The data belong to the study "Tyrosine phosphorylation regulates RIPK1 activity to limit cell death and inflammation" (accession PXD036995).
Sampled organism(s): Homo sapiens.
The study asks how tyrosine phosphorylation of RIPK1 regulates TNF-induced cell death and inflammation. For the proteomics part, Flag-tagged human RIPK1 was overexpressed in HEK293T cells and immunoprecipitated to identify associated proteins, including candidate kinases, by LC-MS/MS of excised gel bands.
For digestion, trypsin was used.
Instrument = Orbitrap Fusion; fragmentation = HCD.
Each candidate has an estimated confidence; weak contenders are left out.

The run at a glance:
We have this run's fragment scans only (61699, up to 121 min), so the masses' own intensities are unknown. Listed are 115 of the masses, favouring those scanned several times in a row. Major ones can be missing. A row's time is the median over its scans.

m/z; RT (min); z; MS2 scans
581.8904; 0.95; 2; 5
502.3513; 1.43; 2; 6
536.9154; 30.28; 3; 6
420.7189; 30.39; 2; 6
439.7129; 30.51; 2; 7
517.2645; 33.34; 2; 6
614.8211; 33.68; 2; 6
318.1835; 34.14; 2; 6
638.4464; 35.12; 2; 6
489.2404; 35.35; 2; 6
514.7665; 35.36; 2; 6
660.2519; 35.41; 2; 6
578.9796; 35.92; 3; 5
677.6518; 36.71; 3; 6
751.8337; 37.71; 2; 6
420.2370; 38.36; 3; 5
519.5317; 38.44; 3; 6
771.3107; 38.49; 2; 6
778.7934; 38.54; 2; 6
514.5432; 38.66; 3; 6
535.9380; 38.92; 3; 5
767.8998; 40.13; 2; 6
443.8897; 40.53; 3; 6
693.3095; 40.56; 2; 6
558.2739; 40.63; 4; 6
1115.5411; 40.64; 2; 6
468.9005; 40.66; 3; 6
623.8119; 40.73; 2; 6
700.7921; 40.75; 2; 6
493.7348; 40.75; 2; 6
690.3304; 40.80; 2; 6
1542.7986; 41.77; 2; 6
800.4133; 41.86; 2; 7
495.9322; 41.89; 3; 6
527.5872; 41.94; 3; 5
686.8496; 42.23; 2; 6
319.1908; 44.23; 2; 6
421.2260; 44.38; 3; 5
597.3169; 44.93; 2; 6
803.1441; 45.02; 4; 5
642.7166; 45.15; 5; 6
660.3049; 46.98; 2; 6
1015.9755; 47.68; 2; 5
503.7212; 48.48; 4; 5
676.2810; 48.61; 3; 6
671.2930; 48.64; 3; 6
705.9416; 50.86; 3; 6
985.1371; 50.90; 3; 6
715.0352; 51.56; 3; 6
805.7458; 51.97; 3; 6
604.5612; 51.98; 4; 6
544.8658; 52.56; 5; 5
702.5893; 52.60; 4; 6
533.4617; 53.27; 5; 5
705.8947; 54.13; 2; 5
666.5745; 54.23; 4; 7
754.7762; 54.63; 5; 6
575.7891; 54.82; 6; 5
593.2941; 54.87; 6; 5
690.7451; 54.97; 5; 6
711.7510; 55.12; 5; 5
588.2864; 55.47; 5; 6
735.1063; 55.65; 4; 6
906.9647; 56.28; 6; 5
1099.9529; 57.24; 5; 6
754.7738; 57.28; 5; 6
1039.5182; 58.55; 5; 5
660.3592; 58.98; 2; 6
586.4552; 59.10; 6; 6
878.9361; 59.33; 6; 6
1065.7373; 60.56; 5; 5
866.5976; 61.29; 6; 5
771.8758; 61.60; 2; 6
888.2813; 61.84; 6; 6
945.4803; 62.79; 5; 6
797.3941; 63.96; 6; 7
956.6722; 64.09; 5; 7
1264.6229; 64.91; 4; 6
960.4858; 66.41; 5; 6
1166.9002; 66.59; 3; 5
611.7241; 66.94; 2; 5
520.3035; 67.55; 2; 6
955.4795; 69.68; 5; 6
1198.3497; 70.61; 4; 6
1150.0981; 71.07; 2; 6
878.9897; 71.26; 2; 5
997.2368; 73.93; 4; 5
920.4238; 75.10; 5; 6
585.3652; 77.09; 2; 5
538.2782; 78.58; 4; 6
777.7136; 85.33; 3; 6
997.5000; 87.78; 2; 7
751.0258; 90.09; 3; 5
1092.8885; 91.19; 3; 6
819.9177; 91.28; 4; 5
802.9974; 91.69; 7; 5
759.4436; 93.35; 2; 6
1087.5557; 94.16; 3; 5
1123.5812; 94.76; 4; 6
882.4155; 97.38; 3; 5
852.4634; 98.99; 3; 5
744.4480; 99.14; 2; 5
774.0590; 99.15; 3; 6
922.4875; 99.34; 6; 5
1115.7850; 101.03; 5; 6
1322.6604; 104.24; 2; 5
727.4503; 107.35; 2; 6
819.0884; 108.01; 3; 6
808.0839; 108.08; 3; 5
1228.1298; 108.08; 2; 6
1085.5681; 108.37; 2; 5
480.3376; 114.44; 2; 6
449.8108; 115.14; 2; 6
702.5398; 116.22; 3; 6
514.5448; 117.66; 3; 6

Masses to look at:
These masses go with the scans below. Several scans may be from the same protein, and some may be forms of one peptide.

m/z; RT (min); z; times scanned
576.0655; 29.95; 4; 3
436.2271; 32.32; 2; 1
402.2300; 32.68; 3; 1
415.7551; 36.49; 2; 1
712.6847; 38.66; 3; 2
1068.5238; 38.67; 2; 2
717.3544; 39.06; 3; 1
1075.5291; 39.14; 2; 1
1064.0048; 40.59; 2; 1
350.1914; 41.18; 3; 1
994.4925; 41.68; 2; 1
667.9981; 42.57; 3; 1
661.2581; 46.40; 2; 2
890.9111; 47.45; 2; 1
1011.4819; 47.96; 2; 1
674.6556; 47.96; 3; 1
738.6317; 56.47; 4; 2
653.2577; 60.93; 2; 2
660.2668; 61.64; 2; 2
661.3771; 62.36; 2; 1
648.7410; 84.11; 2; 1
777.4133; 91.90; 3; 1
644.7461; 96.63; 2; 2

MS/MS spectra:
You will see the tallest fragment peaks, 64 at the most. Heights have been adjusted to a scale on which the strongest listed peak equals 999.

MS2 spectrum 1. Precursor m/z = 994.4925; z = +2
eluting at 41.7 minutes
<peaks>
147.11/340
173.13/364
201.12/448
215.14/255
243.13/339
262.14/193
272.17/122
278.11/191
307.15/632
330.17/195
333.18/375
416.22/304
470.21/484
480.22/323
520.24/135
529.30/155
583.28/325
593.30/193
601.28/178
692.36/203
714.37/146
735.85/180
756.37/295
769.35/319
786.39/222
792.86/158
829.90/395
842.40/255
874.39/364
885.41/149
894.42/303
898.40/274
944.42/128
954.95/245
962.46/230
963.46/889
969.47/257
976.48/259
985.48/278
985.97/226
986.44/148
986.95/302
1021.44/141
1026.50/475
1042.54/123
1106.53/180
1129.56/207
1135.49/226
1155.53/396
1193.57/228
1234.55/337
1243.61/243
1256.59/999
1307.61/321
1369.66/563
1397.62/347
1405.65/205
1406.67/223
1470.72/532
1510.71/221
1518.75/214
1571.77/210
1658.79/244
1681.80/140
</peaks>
Possible identities:
#1 SLESTTLTEKEGEIYC(+57.02)K (prob. 90%)
Peak annotations: y1 = 147.11 | a2 = 173.13 | b2 = 201.12 | TL internal = 215.14 | y2 = 307.15 | b3 = 330.17 | y3 = 470.21 | y4 = 583.28 | b6-H2O = 601.28 | b7-H2O = 714.37 | y12++ = 735.85 | y6 = 769.35 | y13++ = 786.39 | y14++ = 829.90 | y15-H2O++ = 885.41 | y15++ = 894.42 | y7 = 898.40 | b9 = 962.46 | precursor-H2O++ = 985.48 | precursor-NH3++ = 985.97 | y8 = 1026.50 | y9 = 1155.53 | y10 = 1256.59 | y11 = 1369.66 | b13 = 1405.65 | y12 = 1470.72 | b14 = 1518.75 | y13 = 1571.77 | y14 = 1658.79 | b15 = 1681.80
Looks chimeric with: LEYNYNSHNVYIM(+15.99)ADK (2+, m/z 995.46): b2 = 243.13 | y2 = 262.14 | y3 = 333.18 | b4 = 520.24 | y5 = 593.30 | y6 = 756.37 | y8 = 969.47 | b8 = 1021.44 | y9 = 1106.53 | b10 = 1234.55 | y11 = 1307.61 | b11 = 1397.62

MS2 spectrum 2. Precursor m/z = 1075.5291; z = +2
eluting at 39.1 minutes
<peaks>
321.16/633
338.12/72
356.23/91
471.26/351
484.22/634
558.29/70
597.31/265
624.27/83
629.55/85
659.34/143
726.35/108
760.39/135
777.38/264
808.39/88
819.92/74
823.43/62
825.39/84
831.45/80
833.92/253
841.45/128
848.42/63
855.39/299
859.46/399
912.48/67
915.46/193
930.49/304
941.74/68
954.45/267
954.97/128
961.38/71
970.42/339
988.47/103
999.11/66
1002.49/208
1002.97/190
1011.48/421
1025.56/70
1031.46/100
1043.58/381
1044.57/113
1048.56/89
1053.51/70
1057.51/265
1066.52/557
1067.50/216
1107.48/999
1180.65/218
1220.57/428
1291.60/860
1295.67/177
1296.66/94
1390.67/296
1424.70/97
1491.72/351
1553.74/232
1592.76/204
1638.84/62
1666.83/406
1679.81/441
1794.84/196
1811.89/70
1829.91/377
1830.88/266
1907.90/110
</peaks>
Possible identities:
#1 KNLDSTTVAIHDEEIYC(+71.04)K (prob. 75%)
Peak annotations: y2 = 321.16 | YC(+71.04) internal = 338.12 | b3 = 356.23 | b4 = 471.26 | y3 = 484.22 | b5 = 558.29 | y4 = 597.31 | b6 = 659.34 | y5 = 726.35 | b7 = 760.39 | b14++ = 777.38 | b15++ = 833.92 | b8-H2O = 841.45 | y6 = 855.39 | b8 = 859.46 | b9-H2O = 912.48 | b16++ = 915.46 | b9 = 930.49 | y16++ = 954.45 | y7 = 970.42 | b17++ = 1002.49 | y17-NH3++ = 1002.97 | y17++ = 1011.48 | b10-H2O = 1025.56 | b10 = 1043.58 | precursor-H2O++ = 1066.52 | y8 = 1107.48 | b11 = 1180.65 | y9 = 1220.57 | y10 = 1291.60 | b12 = 1295.67 | y11 = 1390.67 | b13 = 1424.70 | y12 = 1491.72 | b14 = 1553.74 | y13 = 1592.76 | a15 = 1638.84 | b15 = 1666.83 | y14 = 1679.81 | y15 = 1794.84 | b16-H2O = 1811.89 | b16 = 1829.91 | y16 = 1907.90

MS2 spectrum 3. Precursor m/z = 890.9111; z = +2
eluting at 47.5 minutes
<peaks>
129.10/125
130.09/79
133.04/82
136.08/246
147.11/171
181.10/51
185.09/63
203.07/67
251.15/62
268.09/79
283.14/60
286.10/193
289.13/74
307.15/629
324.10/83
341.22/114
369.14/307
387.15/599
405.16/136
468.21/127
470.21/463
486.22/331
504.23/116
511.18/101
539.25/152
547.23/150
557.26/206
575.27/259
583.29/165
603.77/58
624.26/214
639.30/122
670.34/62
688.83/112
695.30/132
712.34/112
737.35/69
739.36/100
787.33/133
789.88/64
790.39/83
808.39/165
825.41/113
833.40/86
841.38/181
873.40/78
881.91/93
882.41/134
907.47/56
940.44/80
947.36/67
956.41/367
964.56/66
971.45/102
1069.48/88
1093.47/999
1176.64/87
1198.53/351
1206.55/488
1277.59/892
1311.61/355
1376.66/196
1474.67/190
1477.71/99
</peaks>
Possible identities:
#1 DSTTVAIHDEEIYC(+57.02)K (prob. 99%)
Peak annotations: y1-H2O = 129.10 | y1-NH3 = 130.09 | immonium C(cam) = 133.04 | immonium Y = 136.08 | y1 = 147.11 | b2 = 203.07 | IH internal = 251.15 | b3-H2O = 286.10 | y2-H2O = 289.13 | y2 = 307.15 | YC(+57.02) internal = 324.10 | b4-H2O = 387.15 | b4 = 405.16 | y3 = 470.21 | b5-H2O = 486.22 | b5 = 504.23 | HDEE internal = 511.18 | y8++ = 547.23 | b6-H2O = 557.26 | b6 = 575.27 | y4 = 583.29 | y9++ = 603.77 | y10++ = 639.30 | b7-H2O = 670.34 | y11++ = 688.83 | y5-NH3 = 695.30 | y5 = 712.34 | y12++ = 739.36 | y13++ = 789.88 | y13++ M+1 = 790.39 | b8 = 825.41 | y14++ = 833.40 | y6 = 841.38 | precursor-H2O++ = 881.91 | precursor-H2O++ M+1 = 882.41 | b9 = 940.44 | y7 = 956.41 | b10 = 1069.48 | y8 = 1093.47 | b11 = 1198.53 | y9 = 1206.55 | y10 = 1277.59 | b12 = 1311.61 | y11 = 1376.66 | b13 = 1474.67 | y12 = 1477.71

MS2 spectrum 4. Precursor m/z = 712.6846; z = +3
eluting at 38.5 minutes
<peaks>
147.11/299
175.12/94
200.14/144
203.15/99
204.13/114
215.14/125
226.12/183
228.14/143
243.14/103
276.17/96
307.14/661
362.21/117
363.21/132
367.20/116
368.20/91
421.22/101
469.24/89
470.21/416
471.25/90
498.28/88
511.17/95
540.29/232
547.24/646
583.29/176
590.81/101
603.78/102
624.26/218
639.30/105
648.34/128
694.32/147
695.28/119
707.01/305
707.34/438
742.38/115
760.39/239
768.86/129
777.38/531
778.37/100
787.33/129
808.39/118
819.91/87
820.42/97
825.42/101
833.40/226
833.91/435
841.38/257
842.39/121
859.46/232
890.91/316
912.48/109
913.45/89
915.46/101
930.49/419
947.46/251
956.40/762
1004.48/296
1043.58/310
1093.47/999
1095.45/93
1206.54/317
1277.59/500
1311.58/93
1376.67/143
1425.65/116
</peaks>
Relative to scan 3, this peptide measures about 355.22 Da heavier. Shared peaks include scan 3's y8, y8++, y9, y9++, y10, y10++, y11 and y14++. Moved by the same mass: scan 3's b4 to 760.39 (b7 here), b5 to 859.46 (b8 here), b6 to 930.49 (b9 here).
Possible identities:
#1 KNLDSTTVAIHDEEIYC(+57.02)K (prob. 99%)
Peak annotations: y1 = 147.11 | NL-CO internal = 200.14 | b2-NH3 = 226.12 | NL internal = 228.14 | b2 = 243.14 | y2 = 307.14 | b8-H2O++ = 421.22 | y3 = 470.21 | b4 = 471.25 | y8++ = 547.24 | y4 = 583.29 | b11++ = 590.81 | y9++ = 603.78 | y10++ = 639.30 | b12++ = 648.34 | y5-H2O = 694.32 | precursor-NH3+++ = 707.01 | precursor-NH3+++ M+1 = 707.34 | b7-H2O = 742.38 | b7 = 760.39 | b14-NH3++ = 768.86 | b14++ = 777.38 | b15-NH3++ = 825.42 | y14++ = 833.40 | b15++ = 833.91 | y6 = 841.38 | b8 = 859.46 | y15++ = 890.91 | b9-H2O = 912.48 | b16++ = 915.46 | b9 = 930.49 | y16++ = 947.46 | y7 = 956.40 | y17++ = 1004.48 | b10 = 1043.58 | y8 = 1093.47 | y9 = 1206.54 | y10 = 1277.59 | y11 = 1376.67

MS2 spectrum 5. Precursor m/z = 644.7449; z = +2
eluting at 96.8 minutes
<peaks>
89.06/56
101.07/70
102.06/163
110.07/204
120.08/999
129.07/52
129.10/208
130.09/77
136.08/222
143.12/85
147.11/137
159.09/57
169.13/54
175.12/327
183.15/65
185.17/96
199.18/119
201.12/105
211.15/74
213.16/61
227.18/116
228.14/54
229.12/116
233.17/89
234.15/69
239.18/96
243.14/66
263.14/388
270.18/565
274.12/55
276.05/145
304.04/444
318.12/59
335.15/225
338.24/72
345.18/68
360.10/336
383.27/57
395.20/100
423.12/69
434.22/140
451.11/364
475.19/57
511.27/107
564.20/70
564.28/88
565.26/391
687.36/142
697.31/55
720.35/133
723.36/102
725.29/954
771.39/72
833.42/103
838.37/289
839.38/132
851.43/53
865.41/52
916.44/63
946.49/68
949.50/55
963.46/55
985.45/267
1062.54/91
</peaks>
Possible identities:
#1 C(+39.99)C(+57.02)FLC(+57.02)MVC(+57.02)R (prob. 90%)
Peak annotations: immonium F = 120.08 | y1 = 175.12 | LC(+57.02) internal = 274.12 | a2 = 276.05 | b2 = 304.04 | y2-NH3 = 318.12 | y2 = 335.15 | a3 = 423.12 | y3 = 434.22 | b3 = 451.11 | b4 = 564.20 | y4 = 565.26 | y5 = 725.29 | y6 = 838.37 | y7 = 985.45

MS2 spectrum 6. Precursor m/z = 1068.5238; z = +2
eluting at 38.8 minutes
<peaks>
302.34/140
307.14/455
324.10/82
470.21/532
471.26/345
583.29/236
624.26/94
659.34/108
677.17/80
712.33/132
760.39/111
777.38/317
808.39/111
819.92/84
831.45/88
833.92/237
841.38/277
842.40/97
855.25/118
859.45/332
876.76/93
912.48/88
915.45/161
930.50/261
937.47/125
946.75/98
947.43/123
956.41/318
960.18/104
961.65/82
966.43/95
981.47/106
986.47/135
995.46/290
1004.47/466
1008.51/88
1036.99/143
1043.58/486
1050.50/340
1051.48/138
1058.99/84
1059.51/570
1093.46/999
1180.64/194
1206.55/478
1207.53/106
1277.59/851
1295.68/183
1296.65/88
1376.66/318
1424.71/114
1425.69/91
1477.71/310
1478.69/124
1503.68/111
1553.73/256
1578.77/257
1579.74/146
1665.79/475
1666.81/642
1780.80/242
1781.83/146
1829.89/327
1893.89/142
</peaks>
Same neutral mass as scan 4, in a different charge state and at about the same time. Recurring here: scan 4's y4, y6, y7, y8, y9, y10, y11 and y17++.
Possible identities:
#1 KNLDSTTVAIHDEEIYC(+57.02)K (prob. 99%)
Peak annotations: y2 = 307.14 | YC(+57.02) internal = 324.10 | y3 = 470.21 | b4 = 471.26 | y4 = 583.29 | b6 = 659.34 | y5 = 712.33 | b7 = 760.39 | b14++ = 777.38 | a8 = 831.45 | b15++ = 833.92 | y6 = 841.38 | b8 = 859.45 | b9-H2O = 912.48 | b16++ = 915.45 | b9 = 930.50 | y16++ = 947.43 | y7 = 956.41 | b17-H2O++ = 986.47 | b17++ = 995.46 | y17++ = 1004.47 | b10 = 1043.58 | precursor-H2O++ = 1059.51 | y8 = 1093.46 | b11 = 1180.64 | y9 = 1206.55 | y10 = 1277.59 | b12 = 1295.68 | y11 = 1376.66 | b13 = 1424.71 | y12 = 1477.71 | b14 = 1553.73 | y13 = 1578.77 | y14 = 1665.79 | b15 = 1666.81 | y15 = 1780.80 | b16 = 1829.89 | y16 = 1893.89

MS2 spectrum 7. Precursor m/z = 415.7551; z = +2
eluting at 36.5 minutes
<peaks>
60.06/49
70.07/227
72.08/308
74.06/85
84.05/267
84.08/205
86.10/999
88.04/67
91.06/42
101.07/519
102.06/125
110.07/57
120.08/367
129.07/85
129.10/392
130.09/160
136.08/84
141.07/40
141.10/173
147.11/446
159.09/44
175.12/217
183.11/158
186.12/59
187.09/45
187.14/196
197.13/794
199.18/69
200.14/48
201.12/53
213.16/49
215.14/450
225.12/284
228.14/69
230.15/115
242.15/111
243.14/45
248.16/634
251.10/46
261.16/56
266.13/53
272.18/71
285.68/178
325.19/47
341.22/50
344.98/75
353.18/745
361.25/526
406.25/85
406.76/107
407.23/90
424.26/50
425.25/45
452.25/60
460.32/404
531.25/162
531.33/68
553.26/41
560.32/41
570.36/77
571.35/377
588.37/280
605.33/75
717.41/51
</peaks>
Possible identities:
#1 ELQVLTK (prob. 99%)
Peak annotations: immonium V = 72.08 | immonium T = 74.06 | immonium E-H2O = 84.05 | immonium K-NH3 = 84.08 | immonium L/I = 86.10 | immonium Q = 101.07 | a1 = 102.06 | y1-H2O = 129.10 | y1-NH3 = 130.09 | y1 = 147.11 | QV-CO internal = 200.14 | VL internal = 213.16 | a2 = 215.14 | b2-H2O = 225.12 | QV internal = 228.14 | y2-H2O = 230.15 | LQ internal = 242.15 | b2 = 243.14 | y2 = 248.16 | y5-H2O++ = 285.68 | LQV internal = 341.22 | b3-H2O = 353.18 | y3 = 361.25 | b4-H2O = 452.25 | y4 = 460.32 | y5-H2O = 570.36 | y5-NH3 = 571.35 | y5 = 588.37

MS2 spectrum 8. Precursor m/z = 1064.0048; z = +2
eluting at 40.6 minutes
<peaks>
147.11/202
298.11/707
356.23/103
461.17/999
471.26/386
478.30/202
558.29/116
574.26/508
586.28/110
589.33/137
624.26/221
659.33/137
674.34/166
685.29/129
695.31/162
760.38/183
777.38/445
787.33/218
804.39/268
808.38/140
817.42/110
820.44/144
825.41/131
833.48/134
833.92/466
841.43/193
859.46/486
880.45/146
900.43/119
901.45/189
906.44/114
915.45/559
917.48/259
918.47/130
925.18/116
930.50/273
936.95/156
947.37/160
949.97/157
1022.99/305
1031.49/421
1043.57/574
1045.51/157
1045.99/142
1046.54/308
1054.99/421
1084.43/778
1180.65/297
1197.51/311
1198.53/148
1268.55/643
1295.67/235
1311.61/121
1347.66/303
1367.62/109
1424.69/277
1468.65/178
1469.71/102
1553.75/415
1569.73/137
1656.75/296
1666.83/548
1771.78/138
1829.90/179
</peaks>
Against scan 4, this peptide measures about 9.04 Da lighter. The peaks in common include that scan's b7, b8, b9, b10, b14++, b15++, b16++ and y1. Shifted by that mass: that scan's y2 to 298.11, y3 to 461.17, y4 to 574.26, y7 to 947.37, y8 to 1084.43.
Possible identities:
#1 KNLDSTTVAIHDEEIYC(+47.98)K (prob. 90%)
Peak annotations: y1 = 147.11 | y2 = 298.11 | b3 = 356.23 | y3 = 461.17 | b4 = 471.26 | b5 = 558.29 | y4 = 574.26 | b6 = 659.33 | y5-H2O = 685.29 | b7 = 760.38 | b14++ = 777.38 | b15-NH3++ = 825.41 | b15++ = 833.92 | b8-H2O = 841.43 | b8 = 859.46 | b16-H2O++ = 906.44 | b16++ = 915.45 | b9 = 930.50 | y7 = 947.37 | b10 = 1043.57 | precursor-H2O++ = 1054.99 | y8 = 1084.43 | b11 = 1180.65 | y9 = 1197.51 | y10 = 1268.55 | b12 = 1295.67 | y11 = 1367.62 | b13 = 1424.69 | y12 = 1468.65 | b14 = 1553.75 | y13 = 1569.73 | y14 = 1656.75 | b15 = 1666.83 | y15 = 1771.78 | b16 = 1829.90

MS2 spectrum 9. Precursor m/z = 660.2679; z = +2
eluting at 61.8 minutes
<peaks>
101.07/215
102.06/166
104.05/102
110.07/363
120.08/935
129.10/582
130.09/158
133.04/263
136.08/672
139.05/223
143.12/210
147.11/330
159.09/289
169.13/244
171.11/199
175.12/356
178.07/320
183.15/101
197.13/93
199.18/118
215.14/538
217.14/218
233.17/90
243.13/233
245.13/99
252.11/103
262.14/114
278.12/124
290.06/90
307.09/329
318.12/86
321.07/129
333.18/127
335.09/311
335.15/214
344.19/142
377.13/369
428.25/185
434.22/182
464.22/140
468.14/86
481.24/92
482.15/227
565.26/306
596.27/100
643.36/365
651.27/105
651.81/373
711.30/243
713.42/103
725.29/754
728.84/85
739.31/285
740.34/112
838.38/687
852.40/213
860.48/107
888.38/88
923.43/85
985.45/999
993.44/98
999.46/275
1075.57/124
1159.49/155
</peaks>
Compared with scan 5, this peptide measures about 31.05 Da heavier. Shared peaks include that scan's y1, y2, y3, y4, y5, y6 and y7. Moved by the same mass: scan 5's b2 to 335.09, b3 to 482.15.
Possible identities:
#1 C(+57.02)C(+71.04)FLC(+57.02)MVC(+57.02)R (prob. 90%)
Peak annotations: immonium M = 104.05 | immonium F = 120.08 | a1 = 133.04 | y1 = 175.12 | a2 = 307.09 | y2-NH3 = 318.12 | b2 = 335.09 | y2 = 335.15 | y3 = 434.22 | b3 = 482.15 | y4 = 565.26 | precursor-H2O++ = 651.27 | y5 = 725.29 | y6 = 838.38 | y7 = 985.45 | y8 = 1159.49

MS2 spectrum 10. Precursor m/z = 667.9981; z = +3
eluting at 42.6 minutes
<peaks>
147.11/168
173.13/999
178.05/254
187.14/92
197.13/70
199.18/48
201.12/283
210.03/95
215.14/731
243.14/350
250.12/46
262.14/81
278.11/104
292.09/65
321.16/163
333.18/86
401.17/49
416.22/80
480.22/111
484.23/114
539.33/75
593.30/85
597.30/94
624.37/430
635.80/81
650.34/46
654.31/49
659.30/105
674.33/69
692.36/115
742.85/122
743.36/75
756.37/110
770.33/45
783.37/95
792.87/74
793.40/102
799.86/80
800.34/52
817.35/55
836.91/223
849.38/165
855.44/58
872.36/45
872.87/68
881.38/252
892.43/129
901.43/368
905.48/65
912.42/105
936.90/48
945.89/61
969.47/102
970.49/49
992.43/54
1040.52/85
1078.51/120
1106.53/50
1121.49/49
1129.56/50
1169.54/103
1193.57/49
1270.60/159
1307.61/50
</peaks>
Against scan 1, the neutral mass is about 14.00 Da heavier. The peaks in common include that scan's b2 and y1. Moved by the same mass, divided by the ion's charge: scan 1's y6 to 783.37, y7 to 912.42, y8 to 1040.52, y10 to 1270.60, y13++ to 793.40.
Possible identities:
#1 SLESTTLTEKEGEIYC(+71.04)K (prob. 75%)
Peak annotations: y1 = 147.11 | a2 = 173.13 | TL-CO internal = 187.14 | TL-H2O internal = 197.13 | b2 = 201.12 | TL internal = 215.14 | LE internal = 243.14 | y2 = 321.16 | y3 = 484.23 | y4 = 597.30 | y10++ = 635.80 | y11++ = 692.36 | y6 = 783.37 | y13++ = 793.40 | y14++ = 836.91 | y15-H2O++ = 892.43 | y15++ = 901.43 | y7 = 912.42 | y8 = 1040.52 | y10 = 1270.60

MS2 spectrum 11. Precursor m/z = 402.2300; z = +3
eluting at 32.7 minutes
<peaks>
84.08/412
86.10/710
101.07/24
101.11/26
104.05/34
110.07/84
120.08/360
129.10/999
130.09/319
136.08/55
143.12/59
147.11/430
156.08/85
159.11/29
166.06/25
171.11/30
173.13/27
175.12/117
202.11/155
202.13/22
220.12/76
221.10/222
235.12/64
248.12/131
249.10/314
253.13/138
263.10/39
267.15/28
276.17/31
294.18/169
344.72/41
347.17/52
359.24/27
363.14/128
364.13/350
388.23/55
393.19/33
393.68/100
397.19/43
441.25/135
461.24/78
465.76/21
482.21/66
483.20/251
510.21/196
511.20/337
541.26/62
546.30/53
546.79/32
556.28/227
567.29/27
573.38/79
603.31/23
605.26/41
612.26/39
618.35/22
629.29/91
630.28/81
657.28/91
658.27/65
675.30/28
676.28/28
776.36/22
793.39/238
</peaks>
Possible identities:
#1 LGIKPESVQPH (prob. 90%)
Peak annotations: immonium K-NH3 = 84.08 | immonium L/I = 86.10 | immonium Q = 101.07 | immonium K = 101.11 | immonium H = 110.07 | a2 = 143.12 | y1 = 156.08 | b2 = 171.11 | y2 = 253.13 | y7++ = 397.19 | y8++ = 461.24 | y10++ = 546.30 | y5 = 567.29 | y7-NH3 = 776.36 | y7 = 793.39

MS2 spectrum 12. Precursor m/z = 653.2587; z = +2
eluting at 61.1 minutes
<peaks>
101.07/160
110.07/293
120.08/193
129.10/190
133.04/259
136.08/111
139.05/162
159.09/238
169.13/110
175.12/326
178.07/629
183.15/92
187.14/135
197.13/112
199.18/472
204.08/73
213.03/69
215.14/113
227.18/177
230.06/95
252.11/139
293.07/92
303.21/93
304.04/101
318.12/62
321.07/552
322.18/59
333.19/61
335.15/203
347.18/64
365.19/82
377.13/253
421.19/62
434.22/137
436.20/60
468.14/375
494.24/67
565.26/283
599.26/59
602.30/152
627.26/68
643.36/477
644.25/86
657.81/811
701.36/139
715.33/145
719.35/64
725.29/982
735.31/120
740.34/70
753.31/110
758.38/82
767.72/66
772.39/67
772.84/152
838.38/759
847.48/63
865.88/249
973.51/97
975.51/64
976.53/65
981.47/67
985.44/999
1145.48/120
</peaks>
Compared with scan 9, the neutral mass is about 14.02 Da lighter. Shared peaks include that scan's y1, y2, y3, y4, y5, y6 and y7. Shifted by that mass: that scan's b2 to 321.07, b3 to 468.14, y8 to 1145.48.
Possible identities:
#1 C(+57.02)C(+57.02)FLC(+57.02)MVC(+57.02)R (prob. 99%)
Peak annotations: immonium F = 120.08 | a1 = 133.04 | y1 = 175.12 | a2 = 293.07 | y2-NH3 = 318.12 | b2 = 321.07 | y2 = 335.15 | C(+57.02)FL internal = 421.19 | y3 = 434.22 | b3 = 468.14 | y4 = 565.26 | precursor-H2O++ = 644.25 | y5 = 725.29 | y6 = 838.38 | y7 = 985.44 | y8 = 1145.48

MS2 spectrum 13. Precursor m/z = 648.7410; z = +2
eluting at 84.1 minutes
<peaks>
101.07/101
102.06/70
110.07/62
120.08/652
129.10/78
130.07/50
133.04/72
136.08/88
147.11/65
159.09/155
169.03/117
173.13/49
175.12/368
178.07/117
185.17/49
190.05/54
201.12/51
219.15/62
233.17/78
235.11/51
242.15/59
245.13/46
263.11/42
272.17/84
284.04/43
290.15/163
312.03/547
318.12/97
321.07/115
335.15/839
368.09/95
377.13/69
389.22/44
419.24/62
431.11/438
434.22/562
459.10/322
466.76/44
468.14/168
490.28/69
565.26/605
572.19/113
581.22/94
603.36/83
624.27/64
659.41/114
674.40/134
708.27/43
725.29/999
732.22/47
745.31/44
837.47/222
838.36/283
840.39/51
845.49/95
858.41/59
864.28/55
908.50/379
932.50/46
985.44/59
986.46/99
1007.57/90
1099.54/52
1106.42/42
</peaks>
Compared with scan 12, this peptide measures about 9.04 Da lighter. Recurring here: scan 12's y1, y2, y3, y4, y5 and y7. Moved by the same mass: that scan's b2 to 312.03, b3 to 459.10.
Possible identities:
#1 C(+57.02)C(+47.98)FLC(+57.02)MVC(+57.02)R (prob. 90%)
Peak annotations: immonium F = 120.08 | a1 = 133.04 | y1 = 175.12 | a2 = 284.04 | b2 = 312.03 | y2-NH3 = 318.12 | y2 = 335.15 | a3 = 431.11 | y3 = 434.22 | b3 = 459.10 | y4 = 565.26 | b4 = 572.19 | y5-NH3 = 708.27 | y5 = 725.29 | b5 = 732.22 | y7 = 985.44

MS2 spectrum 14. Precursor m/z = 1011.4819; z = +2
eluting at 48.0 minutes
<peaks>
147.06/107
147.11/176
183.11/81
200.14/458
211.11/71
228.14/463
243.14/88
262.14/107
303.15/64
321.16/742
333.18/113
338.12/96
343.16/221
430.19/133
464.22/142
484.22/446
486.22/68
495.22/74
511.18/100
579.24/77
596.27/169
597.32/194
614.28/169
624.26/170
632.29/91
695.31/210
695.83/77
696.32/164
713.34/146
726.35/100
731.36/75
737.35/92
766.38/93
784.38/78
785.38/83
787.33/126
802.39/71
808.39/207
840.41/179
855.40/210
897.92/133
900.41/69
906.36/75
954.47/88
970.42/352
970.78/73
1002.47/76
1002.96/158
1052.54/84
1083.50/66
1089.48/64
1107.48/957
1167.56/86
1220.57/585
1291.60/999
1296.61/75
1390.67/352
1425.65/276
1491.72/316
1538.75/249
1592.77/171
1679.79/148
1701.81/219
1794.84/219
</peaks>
Possible identities:
#1 NLDSTTVAIHDEEIYC(+71.04)K (prob. 90%)
Peak annotations: y1 = 147.11 | a2 = 200.14 | b2-NH3 = 211.11 | b2 = 228.14 | EI internal = 243.14 | y2-H2O = 303.15 | y2 = 321.16 | YC(+71.04) internal = 338.12 | b3 = 343.16 | b4 = 430.19 | y3 = 484.22 | IHDE internal = 495.22 | HDEE internal = 511.18 | y4 = 597.32 | b6-H2O = 614.28 | b6 = 632.29 | y11++ = 695.83 | b13++ = 713.34 | y5 = 726.35 | b7 = 731.36 | y12-H2O++ = 737.35 | b8-H2O = 784.38 | b8-NH3 = 785.38 | b8 = 802.39 | y14++ = 840.41 | y6 = 855.40 | y15++ = 897.92 | y16++ = 954.47 | y7 = 970.42 | precursor-H2O++ = 1002.47 | precursor-NH3++ = 1002.96 | b10 = 1052.54 | y8-H2O = 1089.48 | y8 = 1107.48 | b11 = 1167.56 | y9 = 1220.57 | y10 = 1291.60 | b12 = 1296.61 | y11 = 1390.67 | b13 = 1425.65 | y12 = 1491.72 | b14 = 1538.75 | y13 = 1592.77 | y14 = 1679.79 | b15 = 1701.81 | y15 = 1794.84

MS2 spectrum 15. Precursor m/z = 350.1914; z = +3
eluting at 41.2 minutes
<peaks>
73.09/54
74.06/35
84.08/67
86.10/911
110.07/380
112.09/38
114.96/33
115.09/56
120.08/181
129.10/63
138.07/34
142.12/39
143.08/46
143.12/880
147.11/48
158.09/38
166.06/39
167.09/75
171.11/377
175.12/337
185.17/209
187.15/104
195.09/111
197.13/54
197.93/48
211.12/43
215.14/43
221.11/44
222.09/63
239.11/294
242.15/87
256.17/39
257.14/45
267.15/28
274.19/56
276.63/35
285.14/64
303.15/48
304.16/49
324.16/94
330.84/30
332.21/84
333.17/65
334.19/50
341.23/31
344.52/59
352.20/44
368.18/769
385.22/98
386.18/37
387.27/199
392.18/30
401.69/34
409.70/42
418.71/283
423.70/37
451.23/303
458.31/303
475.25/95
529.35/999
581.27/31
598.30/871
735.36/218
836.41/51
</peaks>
Possible identities:
#1 VLTHFFER (prob. 99%)
Peak annotations: immonium T = 74.06 | immonium L/I = 86.10 | immonium H = 110.07 | immonium R-NH3 = 112.09 | immonium F = 120.08 | y1-NH3 = 158.09 | y1 = 175.12 | a2 = 185.17 | LT-CO internal = 187.15 | LT-H2O internal = 197.13 | TH-CO internal = 211.12 | LT internal = 215.14 | TH-H2O internal = 221.11 | TH internal = 239.11 | HF internal = 285.14 | y2 = 304.16 | LTH-H2O internal = 334.19 | precursor-NH3+++ = 344.52 | LTH internal = 352.20 | y5++ = 368.18 | THF internal = 386.18 | y6-H2O++ = 409.70 | y6++ = 418.71 | y3 = 451.23 | y7++ = 475.25 | y4-NH3 = 581.27 | y4 = 598.30 | y5 = 735.36 | y6 = 836.41

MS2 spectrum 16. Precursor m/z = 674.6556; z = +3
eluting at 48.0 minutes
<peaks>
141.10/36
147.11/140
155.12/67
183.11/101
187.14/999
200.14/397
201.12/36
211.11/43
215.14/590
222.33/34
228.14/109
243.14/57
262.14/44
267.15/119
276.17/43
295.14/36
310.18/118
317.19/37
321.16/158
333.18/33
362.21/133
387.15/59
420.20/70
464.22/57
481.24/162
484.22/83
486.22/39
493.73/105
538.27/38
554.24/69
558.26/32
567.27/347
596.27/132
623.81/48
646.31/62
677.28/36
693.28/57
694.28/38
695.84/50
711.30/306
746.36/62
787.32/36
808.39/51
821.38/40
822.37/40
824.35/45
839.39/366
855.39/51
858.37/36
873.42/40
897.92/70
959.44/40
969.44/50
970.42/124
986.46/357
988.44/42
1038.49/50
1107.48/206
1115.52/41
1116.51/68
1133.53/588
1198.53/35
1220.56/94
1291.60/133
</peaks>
The same neutral mass as scan 14, at another charge and at about the same time. Recurring here: scan 14's y3, y6, y7, y8, y9, y10, y11++ and y15++.
Possible identities:
#1 NLDSTTVAIHDEEIYC(+71.04)K (prob. 90%)
Peak annotations: y1 = 147.11 | a2 = 200.14 | b2-NH3 = 211.11 | b2 = 228.14 | y2 = 321.16 | y3 = 484.22 | y8++ = 554.24 | y10++ = 646.31 | y11++ = 695.84 | y12++ = 746.36 | y6 = 855.39 | y15++ = 897.92 | y7 = 970.42 | y8 = 1107.48 | y9 = 1220.56 | y10 = 1291.60

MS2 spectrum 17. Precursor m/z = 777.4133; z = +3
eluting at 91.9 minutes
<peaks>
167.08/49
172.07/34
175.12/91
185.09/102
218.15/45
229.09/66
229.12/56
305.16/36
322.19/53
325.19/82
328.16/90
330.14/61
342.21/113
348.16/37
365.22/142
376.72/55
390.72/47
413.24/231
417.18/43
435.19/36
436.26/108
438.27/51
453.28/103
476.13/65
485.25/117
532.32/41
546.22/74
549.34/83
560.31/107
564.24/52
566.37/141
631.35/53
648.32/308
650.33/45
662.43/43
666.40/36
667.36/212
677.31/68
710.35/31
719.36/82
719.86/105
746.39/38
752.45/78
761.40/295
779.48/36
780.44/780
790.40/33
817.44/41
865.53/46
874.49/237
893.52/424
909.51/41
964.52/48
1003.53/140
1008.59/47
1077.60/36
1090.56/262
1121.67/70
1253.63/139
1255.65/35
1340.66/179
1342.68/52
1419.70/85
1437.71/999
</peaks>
Possible identities:
#1 NGGVKPNIIPSYSELIYYFR (prob. 99%)
Peak annotations: PS-H2O internal = 167.08 | b2 = 172.07 | y1 = 175.12 | PS internal = 185.09 | b3 = 229.09 | y2-NH3 = 305.16 | y2 = 322.19 | PNI internal = 325.19 | b4 = 328.16 | PSY internal = 348.16 | b8++ = 390.72 | PSYS internal = 435.19 | PNII internal = 438.27 | KPNI internal = 453.28 | y3 = 485.25 | PSYSE internal = 564.24 | y4 = 648.32 | b7-NH3 = 650.33 | b7 = 667.36 | y11-H2O++ = 710.35 | y11++ = 719.36 | y11++ M+1 = 719.86 | a8 = 752.45 | y5 = 761.40 | b8 = 780.44 | a9 = 865.53 | y6 = 874.49 | b9 = 893.52 | y7 = 1003.53 | y8 = 1090.56 | y9 = 1253.63 | y10 = 1340.66 | y11-H2O = 1419.70 | y11 = 1437.71

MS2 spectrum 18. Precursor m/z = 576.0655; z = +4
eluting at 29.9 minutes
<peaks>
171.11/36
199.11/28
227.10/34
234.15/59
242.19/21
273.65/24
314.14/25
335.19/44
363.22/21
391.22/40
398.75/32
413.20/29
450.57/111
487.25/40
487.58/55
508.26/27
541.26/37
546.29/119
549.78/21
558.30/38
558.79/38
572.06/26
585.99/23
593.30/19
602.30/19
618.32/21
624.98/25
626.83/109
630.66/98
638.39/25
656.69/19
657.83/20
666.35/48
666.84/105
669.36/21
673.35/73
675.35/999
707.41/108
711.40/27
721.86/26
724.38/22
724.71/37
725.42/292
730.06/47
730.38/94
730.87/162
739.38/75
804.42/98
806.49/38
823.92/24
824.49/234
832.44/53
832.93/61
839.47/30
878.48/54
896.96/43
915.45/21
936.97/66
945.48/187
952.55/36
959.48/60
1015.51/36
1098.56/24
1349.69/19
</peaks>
Relative to scan 11, this peptide measures about 1096.56 Da heavier. Recurring here: scan 11's b2. Shifted by that mass, divided by the ion's charge: scan 11's y2 to 1349.69 (y12 here), y7++ to 945.48 (y17++ here).
Possible identities:
#1 LGIKPESVQPHRPTTNPNTSK (prob. 99%)
Peak annotations: b2 = 171.11 | PT internal = 199.11 | PE internal = 227.10 | y2 = 234.15 | IK internal = 242.19 | y5++ = 273.65 | PES internal = 314.14 | y3 = 335.19 | b7++ = 363.22 | PHR internal = 391.22 | PESV internal = 413.20 | y12+++ = 450.57 | PESVQ internal = 541.26 | y5 = 546.29 | y10-NH3++ = 549.78 | y10++ = 558.30 | b16+++ = 585.99 | y11-NH3++ = 618.32 | y11++ = 626.83 | y17+++ = 630.66 | b6 = 638.39 | y12-H2O++ = 666.35 | y12-NH3++ = 666.84 | y18+++ = 673.35 | y12++ = 675.35 | b7-H2O = 707.41 | b13-H2O++ = 711.40 | b7 = 725.42 | y20+++ = 730.06 | y13-H2O++ = 730.38 | y13-NH3++ = 730.87 | y13++ = 739.38 | b8-H2O = 806.49 | y15-NH3++ = 823.92 | b8 = 824.49 | y15++ = 832.44 | y15++ M+1 = 832.93 | b16++ = 878.48 | y16++ = 896.96 | y17-NH3++ = 936.97 | y17++ = 945.48 | b9 = 952.55 | y9 = 959.48 | y10-NH3 = 1098.56 | y12 = 1349.69

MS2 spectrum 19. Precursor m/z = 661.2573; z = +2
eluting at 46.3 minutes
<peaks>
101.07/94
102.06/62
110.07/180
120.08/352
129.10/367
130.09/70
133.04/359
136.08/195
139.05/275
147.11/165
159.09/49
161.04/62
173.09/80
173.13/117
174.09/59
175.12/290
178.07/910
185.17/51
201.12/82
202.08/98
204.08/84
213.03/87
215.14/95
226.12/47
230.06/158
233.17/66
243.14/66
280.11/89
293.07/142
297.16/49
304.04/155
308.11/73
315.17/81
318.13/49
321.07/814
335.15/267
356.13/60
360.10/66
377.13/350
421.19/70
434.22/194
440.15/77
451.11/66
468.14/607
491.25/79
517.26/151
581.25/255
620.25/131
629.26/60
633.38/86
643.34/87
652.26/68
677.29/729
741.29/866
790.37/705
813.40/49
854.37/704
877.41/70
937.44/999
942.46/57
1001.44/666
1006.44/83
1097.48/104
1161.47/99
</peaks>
Relative to scan 12, this peptide measures about 16.00 Da heavier. Shared peaks include that scan's b2, b3, y1, y2 and y3. Moved by the same mass: scan 12's y4 to 581.25, y5 to 741.29, y6 to 854.37, y7 to 1001.44, y8 to 1161.47.
Possible identities:
#1 C(+57.02)C(+57.02)FLC(+57.02)M(+15.99)VC(+57.02)R (prob. 99%)
Peak annotations: immonium F = 120.08 | a1 = 133.04 | y1 = 175.12 | C(+57.02)F-CO internal = 280.11 | a2 = 293.07 | C(+57.02)F internal = 308.11 | y2-NH3 = 318.13 | b2 = 321.07 | y2 = 335.15 | C(+57.02)FL internal = 421.19 | y3 = 434.22 | a3 = 440.15 | b3 = 468.14 | y4-CH4SO = 517.26 | y4 = 581.25 | precursor-CH4SO++ = 629.26 | precursor-H2O++ = 652.26 | y5-CH4SO = 677.29 | y5 = 741.29 | y6-CH4SO = 790.37 | y6 = 854.37 | y7-CH4SO = 937.44 | y7 = 1001.44 | y8-CH4SO = 1097.48 | y8 = 1161.47

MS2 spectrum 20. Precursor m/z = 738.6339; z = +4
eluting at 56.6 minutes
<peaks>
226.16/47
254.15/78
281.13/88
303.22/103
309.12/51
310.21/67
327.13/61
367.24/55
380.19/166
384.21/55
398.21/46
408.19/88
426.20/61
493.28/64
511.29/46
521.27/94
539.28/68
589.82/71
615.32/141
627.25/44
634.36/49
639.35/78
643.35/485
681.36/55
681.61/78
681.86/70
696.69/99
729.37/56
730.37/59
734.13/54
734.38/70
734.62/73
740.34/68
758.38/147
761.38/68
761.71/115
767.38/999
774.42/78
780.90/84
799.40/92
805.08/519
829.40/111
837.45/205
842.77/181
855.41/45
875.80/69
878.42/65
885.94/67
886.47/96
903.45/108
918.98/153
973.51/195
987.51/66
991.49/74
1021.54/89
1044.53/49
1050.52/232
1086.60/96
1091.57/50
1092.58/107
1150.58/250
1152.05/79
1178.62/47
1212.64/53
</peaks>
Possible identities: unidentified

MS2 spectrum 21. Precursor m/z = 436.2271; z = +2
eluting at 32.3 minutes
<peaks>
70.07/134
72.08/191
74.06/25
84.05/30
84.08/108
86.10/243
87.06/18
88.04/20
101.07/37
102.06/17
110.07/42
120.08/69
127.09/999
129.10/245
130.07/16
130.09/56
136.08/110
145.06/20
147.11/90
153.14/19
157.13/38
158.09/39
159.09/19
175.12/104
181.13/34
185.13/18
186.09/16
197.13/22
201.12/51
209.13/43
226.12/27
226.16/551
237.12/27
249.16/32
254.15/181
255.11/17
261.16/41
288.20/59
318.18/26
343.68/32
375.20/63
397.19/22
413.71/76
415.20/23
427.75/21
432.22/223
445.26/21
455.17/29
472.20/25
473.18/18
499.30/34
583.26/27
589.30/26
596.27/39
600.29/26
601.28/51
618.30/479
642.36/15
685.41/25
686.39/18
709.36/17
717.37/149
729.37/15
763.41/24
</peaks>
Possible identities:
#1 (+57.02)-PVWGGGNK (prob. 85%)
Peak annotations: immonium P = 70.07 | immonium V = 72.08 | immonium K-NH3 = 84.08 | immonium N = 87.06 | a1 = 127.09 | y1-H2O = 129.10 | y1-NH3 = 130.09 | y1 = 147.11 | immonium W = 159.09 | a2 = 226.16 | b2 = 254.15 | y2 = 261.16 | y3 = 318.18 | y4 = 375.20 | y5-NH3 = 415.20 | y5 = 432.22 | y6-NH3 = 601.28 | y6 = 618.30 | y7 = 717.37

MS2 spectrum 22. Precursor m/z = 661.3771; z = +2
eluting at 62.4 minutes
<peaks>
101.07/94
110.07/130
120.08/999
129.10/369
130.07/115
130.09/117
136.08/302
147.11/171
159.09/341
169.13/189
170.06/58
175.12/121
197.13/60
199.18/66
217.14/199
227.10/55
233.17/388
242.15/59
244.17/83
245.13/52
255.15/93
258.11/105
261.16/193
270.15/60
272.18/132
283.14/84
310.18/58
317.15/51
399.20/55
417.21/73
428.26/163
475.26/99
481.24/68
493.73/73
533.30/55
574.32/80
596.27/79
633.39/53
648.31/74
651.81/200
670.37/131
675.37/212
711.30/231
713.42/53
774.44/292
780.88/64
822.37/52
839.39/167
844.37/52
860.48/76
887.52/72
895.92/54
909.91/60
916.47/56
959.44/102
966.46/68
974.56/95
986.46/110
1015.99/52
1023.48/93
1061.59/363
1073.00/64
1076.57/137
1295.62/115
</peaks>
Possible identities:
#1 LFSSIVTVAEQK (prob. 99%)
Peak annotations: immonium Q = 101.07 | immonium F = 120.08 | y1-H2O = 129.10 | y1-NH3 = 130.09 | y1 = 147.11 | a2 = 233.17 | b2 = 261.16 | b4-H2O = 417.21 | y4 = 475.26 | y5 = 574.32 | y6 = 675.37 | y7 = 774.44 | y8 = 887.52 | y9 = 974.56 | y10 = 1061.59

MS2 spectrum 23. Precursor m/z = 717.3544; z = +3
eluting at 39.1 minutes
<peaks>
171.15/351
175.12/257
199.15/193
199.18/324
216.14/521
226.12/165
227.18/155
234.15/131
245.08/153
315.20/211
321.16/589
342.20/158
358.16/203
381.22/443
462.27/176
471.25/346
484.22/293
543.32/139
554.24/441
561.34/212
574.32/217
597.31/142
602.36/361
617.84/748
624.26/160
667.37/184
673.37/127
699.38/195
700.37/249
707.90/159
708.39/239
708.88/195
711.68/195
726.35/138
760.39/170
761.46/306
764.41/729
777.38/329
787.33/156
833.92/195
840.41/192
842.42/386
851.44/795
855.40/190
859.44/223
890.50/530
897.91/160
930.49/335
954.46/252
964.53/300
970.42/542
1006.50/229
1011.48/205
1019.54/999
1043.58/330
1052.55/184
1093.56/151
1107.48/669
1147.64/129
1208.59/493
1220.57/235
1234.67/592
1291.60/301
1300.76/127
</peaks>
Against scan 6, the neutral mass is about 14.01 Da heavier. Shared peaks include that scan's b7, b9, b10, b14++ and b15++. Shifted by that mass: scan 6's y2 to 321.16, y3 to 484.22, y4 to 597.31, y5 to 726.35, y6 to 855.40.
Possible identities:
#1 KNLDSTTVAIHDEEIYC(+71.04)K (prob. 75%)
Peak annotations: b2-NH3 = 226.12 | y2 = 321.16 | y3 = 484.22 | y8++ = 554.24 | y4 = 597.31 | precursor-NH3+++ = 711.68 | y5 = 726.35 | b7 = 760.39 | b14++ = 777.38 | b15++ = 833.92 | y14++ = 840.41 | y6 = 855.40 | y15++ = 897.91 | b9 = 930.49 | y16++ = 954.46 | y7 = 970.42 | y17++ = 1011.48 | b10 = 1043.58 | y8 = 1107.48 | y9 = 1220.57 | y10 = 1291.60

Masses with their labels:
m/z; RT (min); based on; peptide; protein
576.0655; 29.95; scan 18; LGIKPESVQPHRPTTNPNTSK; CSRP2
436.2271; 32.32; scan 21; (+57.02)-PVWGGGNK; CSRP2
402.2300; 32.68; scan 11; LGIKPESVQPH; CSRP2
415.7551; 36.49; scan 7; ELQVLTK; PM20D2
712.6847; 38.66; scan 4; KNLDSTTVAIHDEEIYC(+57.02)K; CSRP2
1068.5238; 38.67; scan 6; KNLDSTTVAIHDEEIYC(+57.02)K; CSRP2
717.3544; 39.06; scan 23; KNLDSTTVAIHDEEIYC(+71.04)K (uncertain); CSRP2, if the peptide is right
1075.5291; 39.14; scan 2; KNLDSTTVAIHDEEIYC(+71.04)K (uncertain); CSRP2, if the peptide is right
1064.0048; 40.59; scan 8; KNLDSTTVAIHDEEIYC(+47.98)K; CSRP2
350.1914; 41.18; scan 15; VLTHFFER; PM20D2
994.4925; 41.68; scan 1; SLESTTLTEKEGEIYC(+57.02)K; CSRP2
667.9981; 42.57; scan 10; SLESTTLTEKEGEIYC(+71.04)K (uncertain); CSRP2, if the peptide is right
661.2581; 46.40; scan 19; C(+57.02)C(+57.02)FLC(+57.02)M(+15.99)VC(+57.02)R; CSRP2
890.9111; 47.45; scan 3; DSTTVAIHDEEIYC(+57.02)K; CSRP2
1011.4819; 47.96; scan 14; NLDSTTVAIHDEEIYC(+71.04)K; CSRP2
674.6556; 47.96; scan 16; NLDSTTVAIHDEEIYC(+71.04)K; CSRP2
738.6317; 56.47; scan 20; no label; -
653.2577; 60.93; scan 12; C(+57.02)C(+57.02)FLC(+57.02)MVC(+57.02)R; CSRP2
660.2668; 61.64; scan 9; C(+57.02)C(+71.04)FLC(+57.02)MVC(+57.02)R; CSRP2
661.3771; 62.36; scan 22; LFSSIVTVAEQK; DUS2
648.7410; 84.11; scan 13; C(+57.02)C(+47.98)FLC(+57.02)MVC(+57.02)R; CSRP2
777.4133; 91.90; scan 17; NGGVKPNIIPSYSELIYYFR; PM20D2
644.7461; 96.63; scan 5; C(+39.99)C(+57.02)FLC(+57.02)MVC(+57.02)R; CSRP2

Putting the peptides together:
- Scans 1, 3, 4, 5, 6, 8, 9, 11, 12, 13, 14, 16, 18, 19 and 21: 8 peptides of Cysteine and glycine-rich protein 2 (CSRP2, Q16527). These scans cover residues 2-9, 33-59, 88-108 and 152-168 of its 193 residues. Scans 2, 10 and 23 may belong here too.
- Scans 7, 15 and 17: 3 peptides of Xaa-Arg dipeptidase (PM20D2, Q8IYS1). These scans cover residues 61-68, 257-276 and 282-288 of its 436 residues.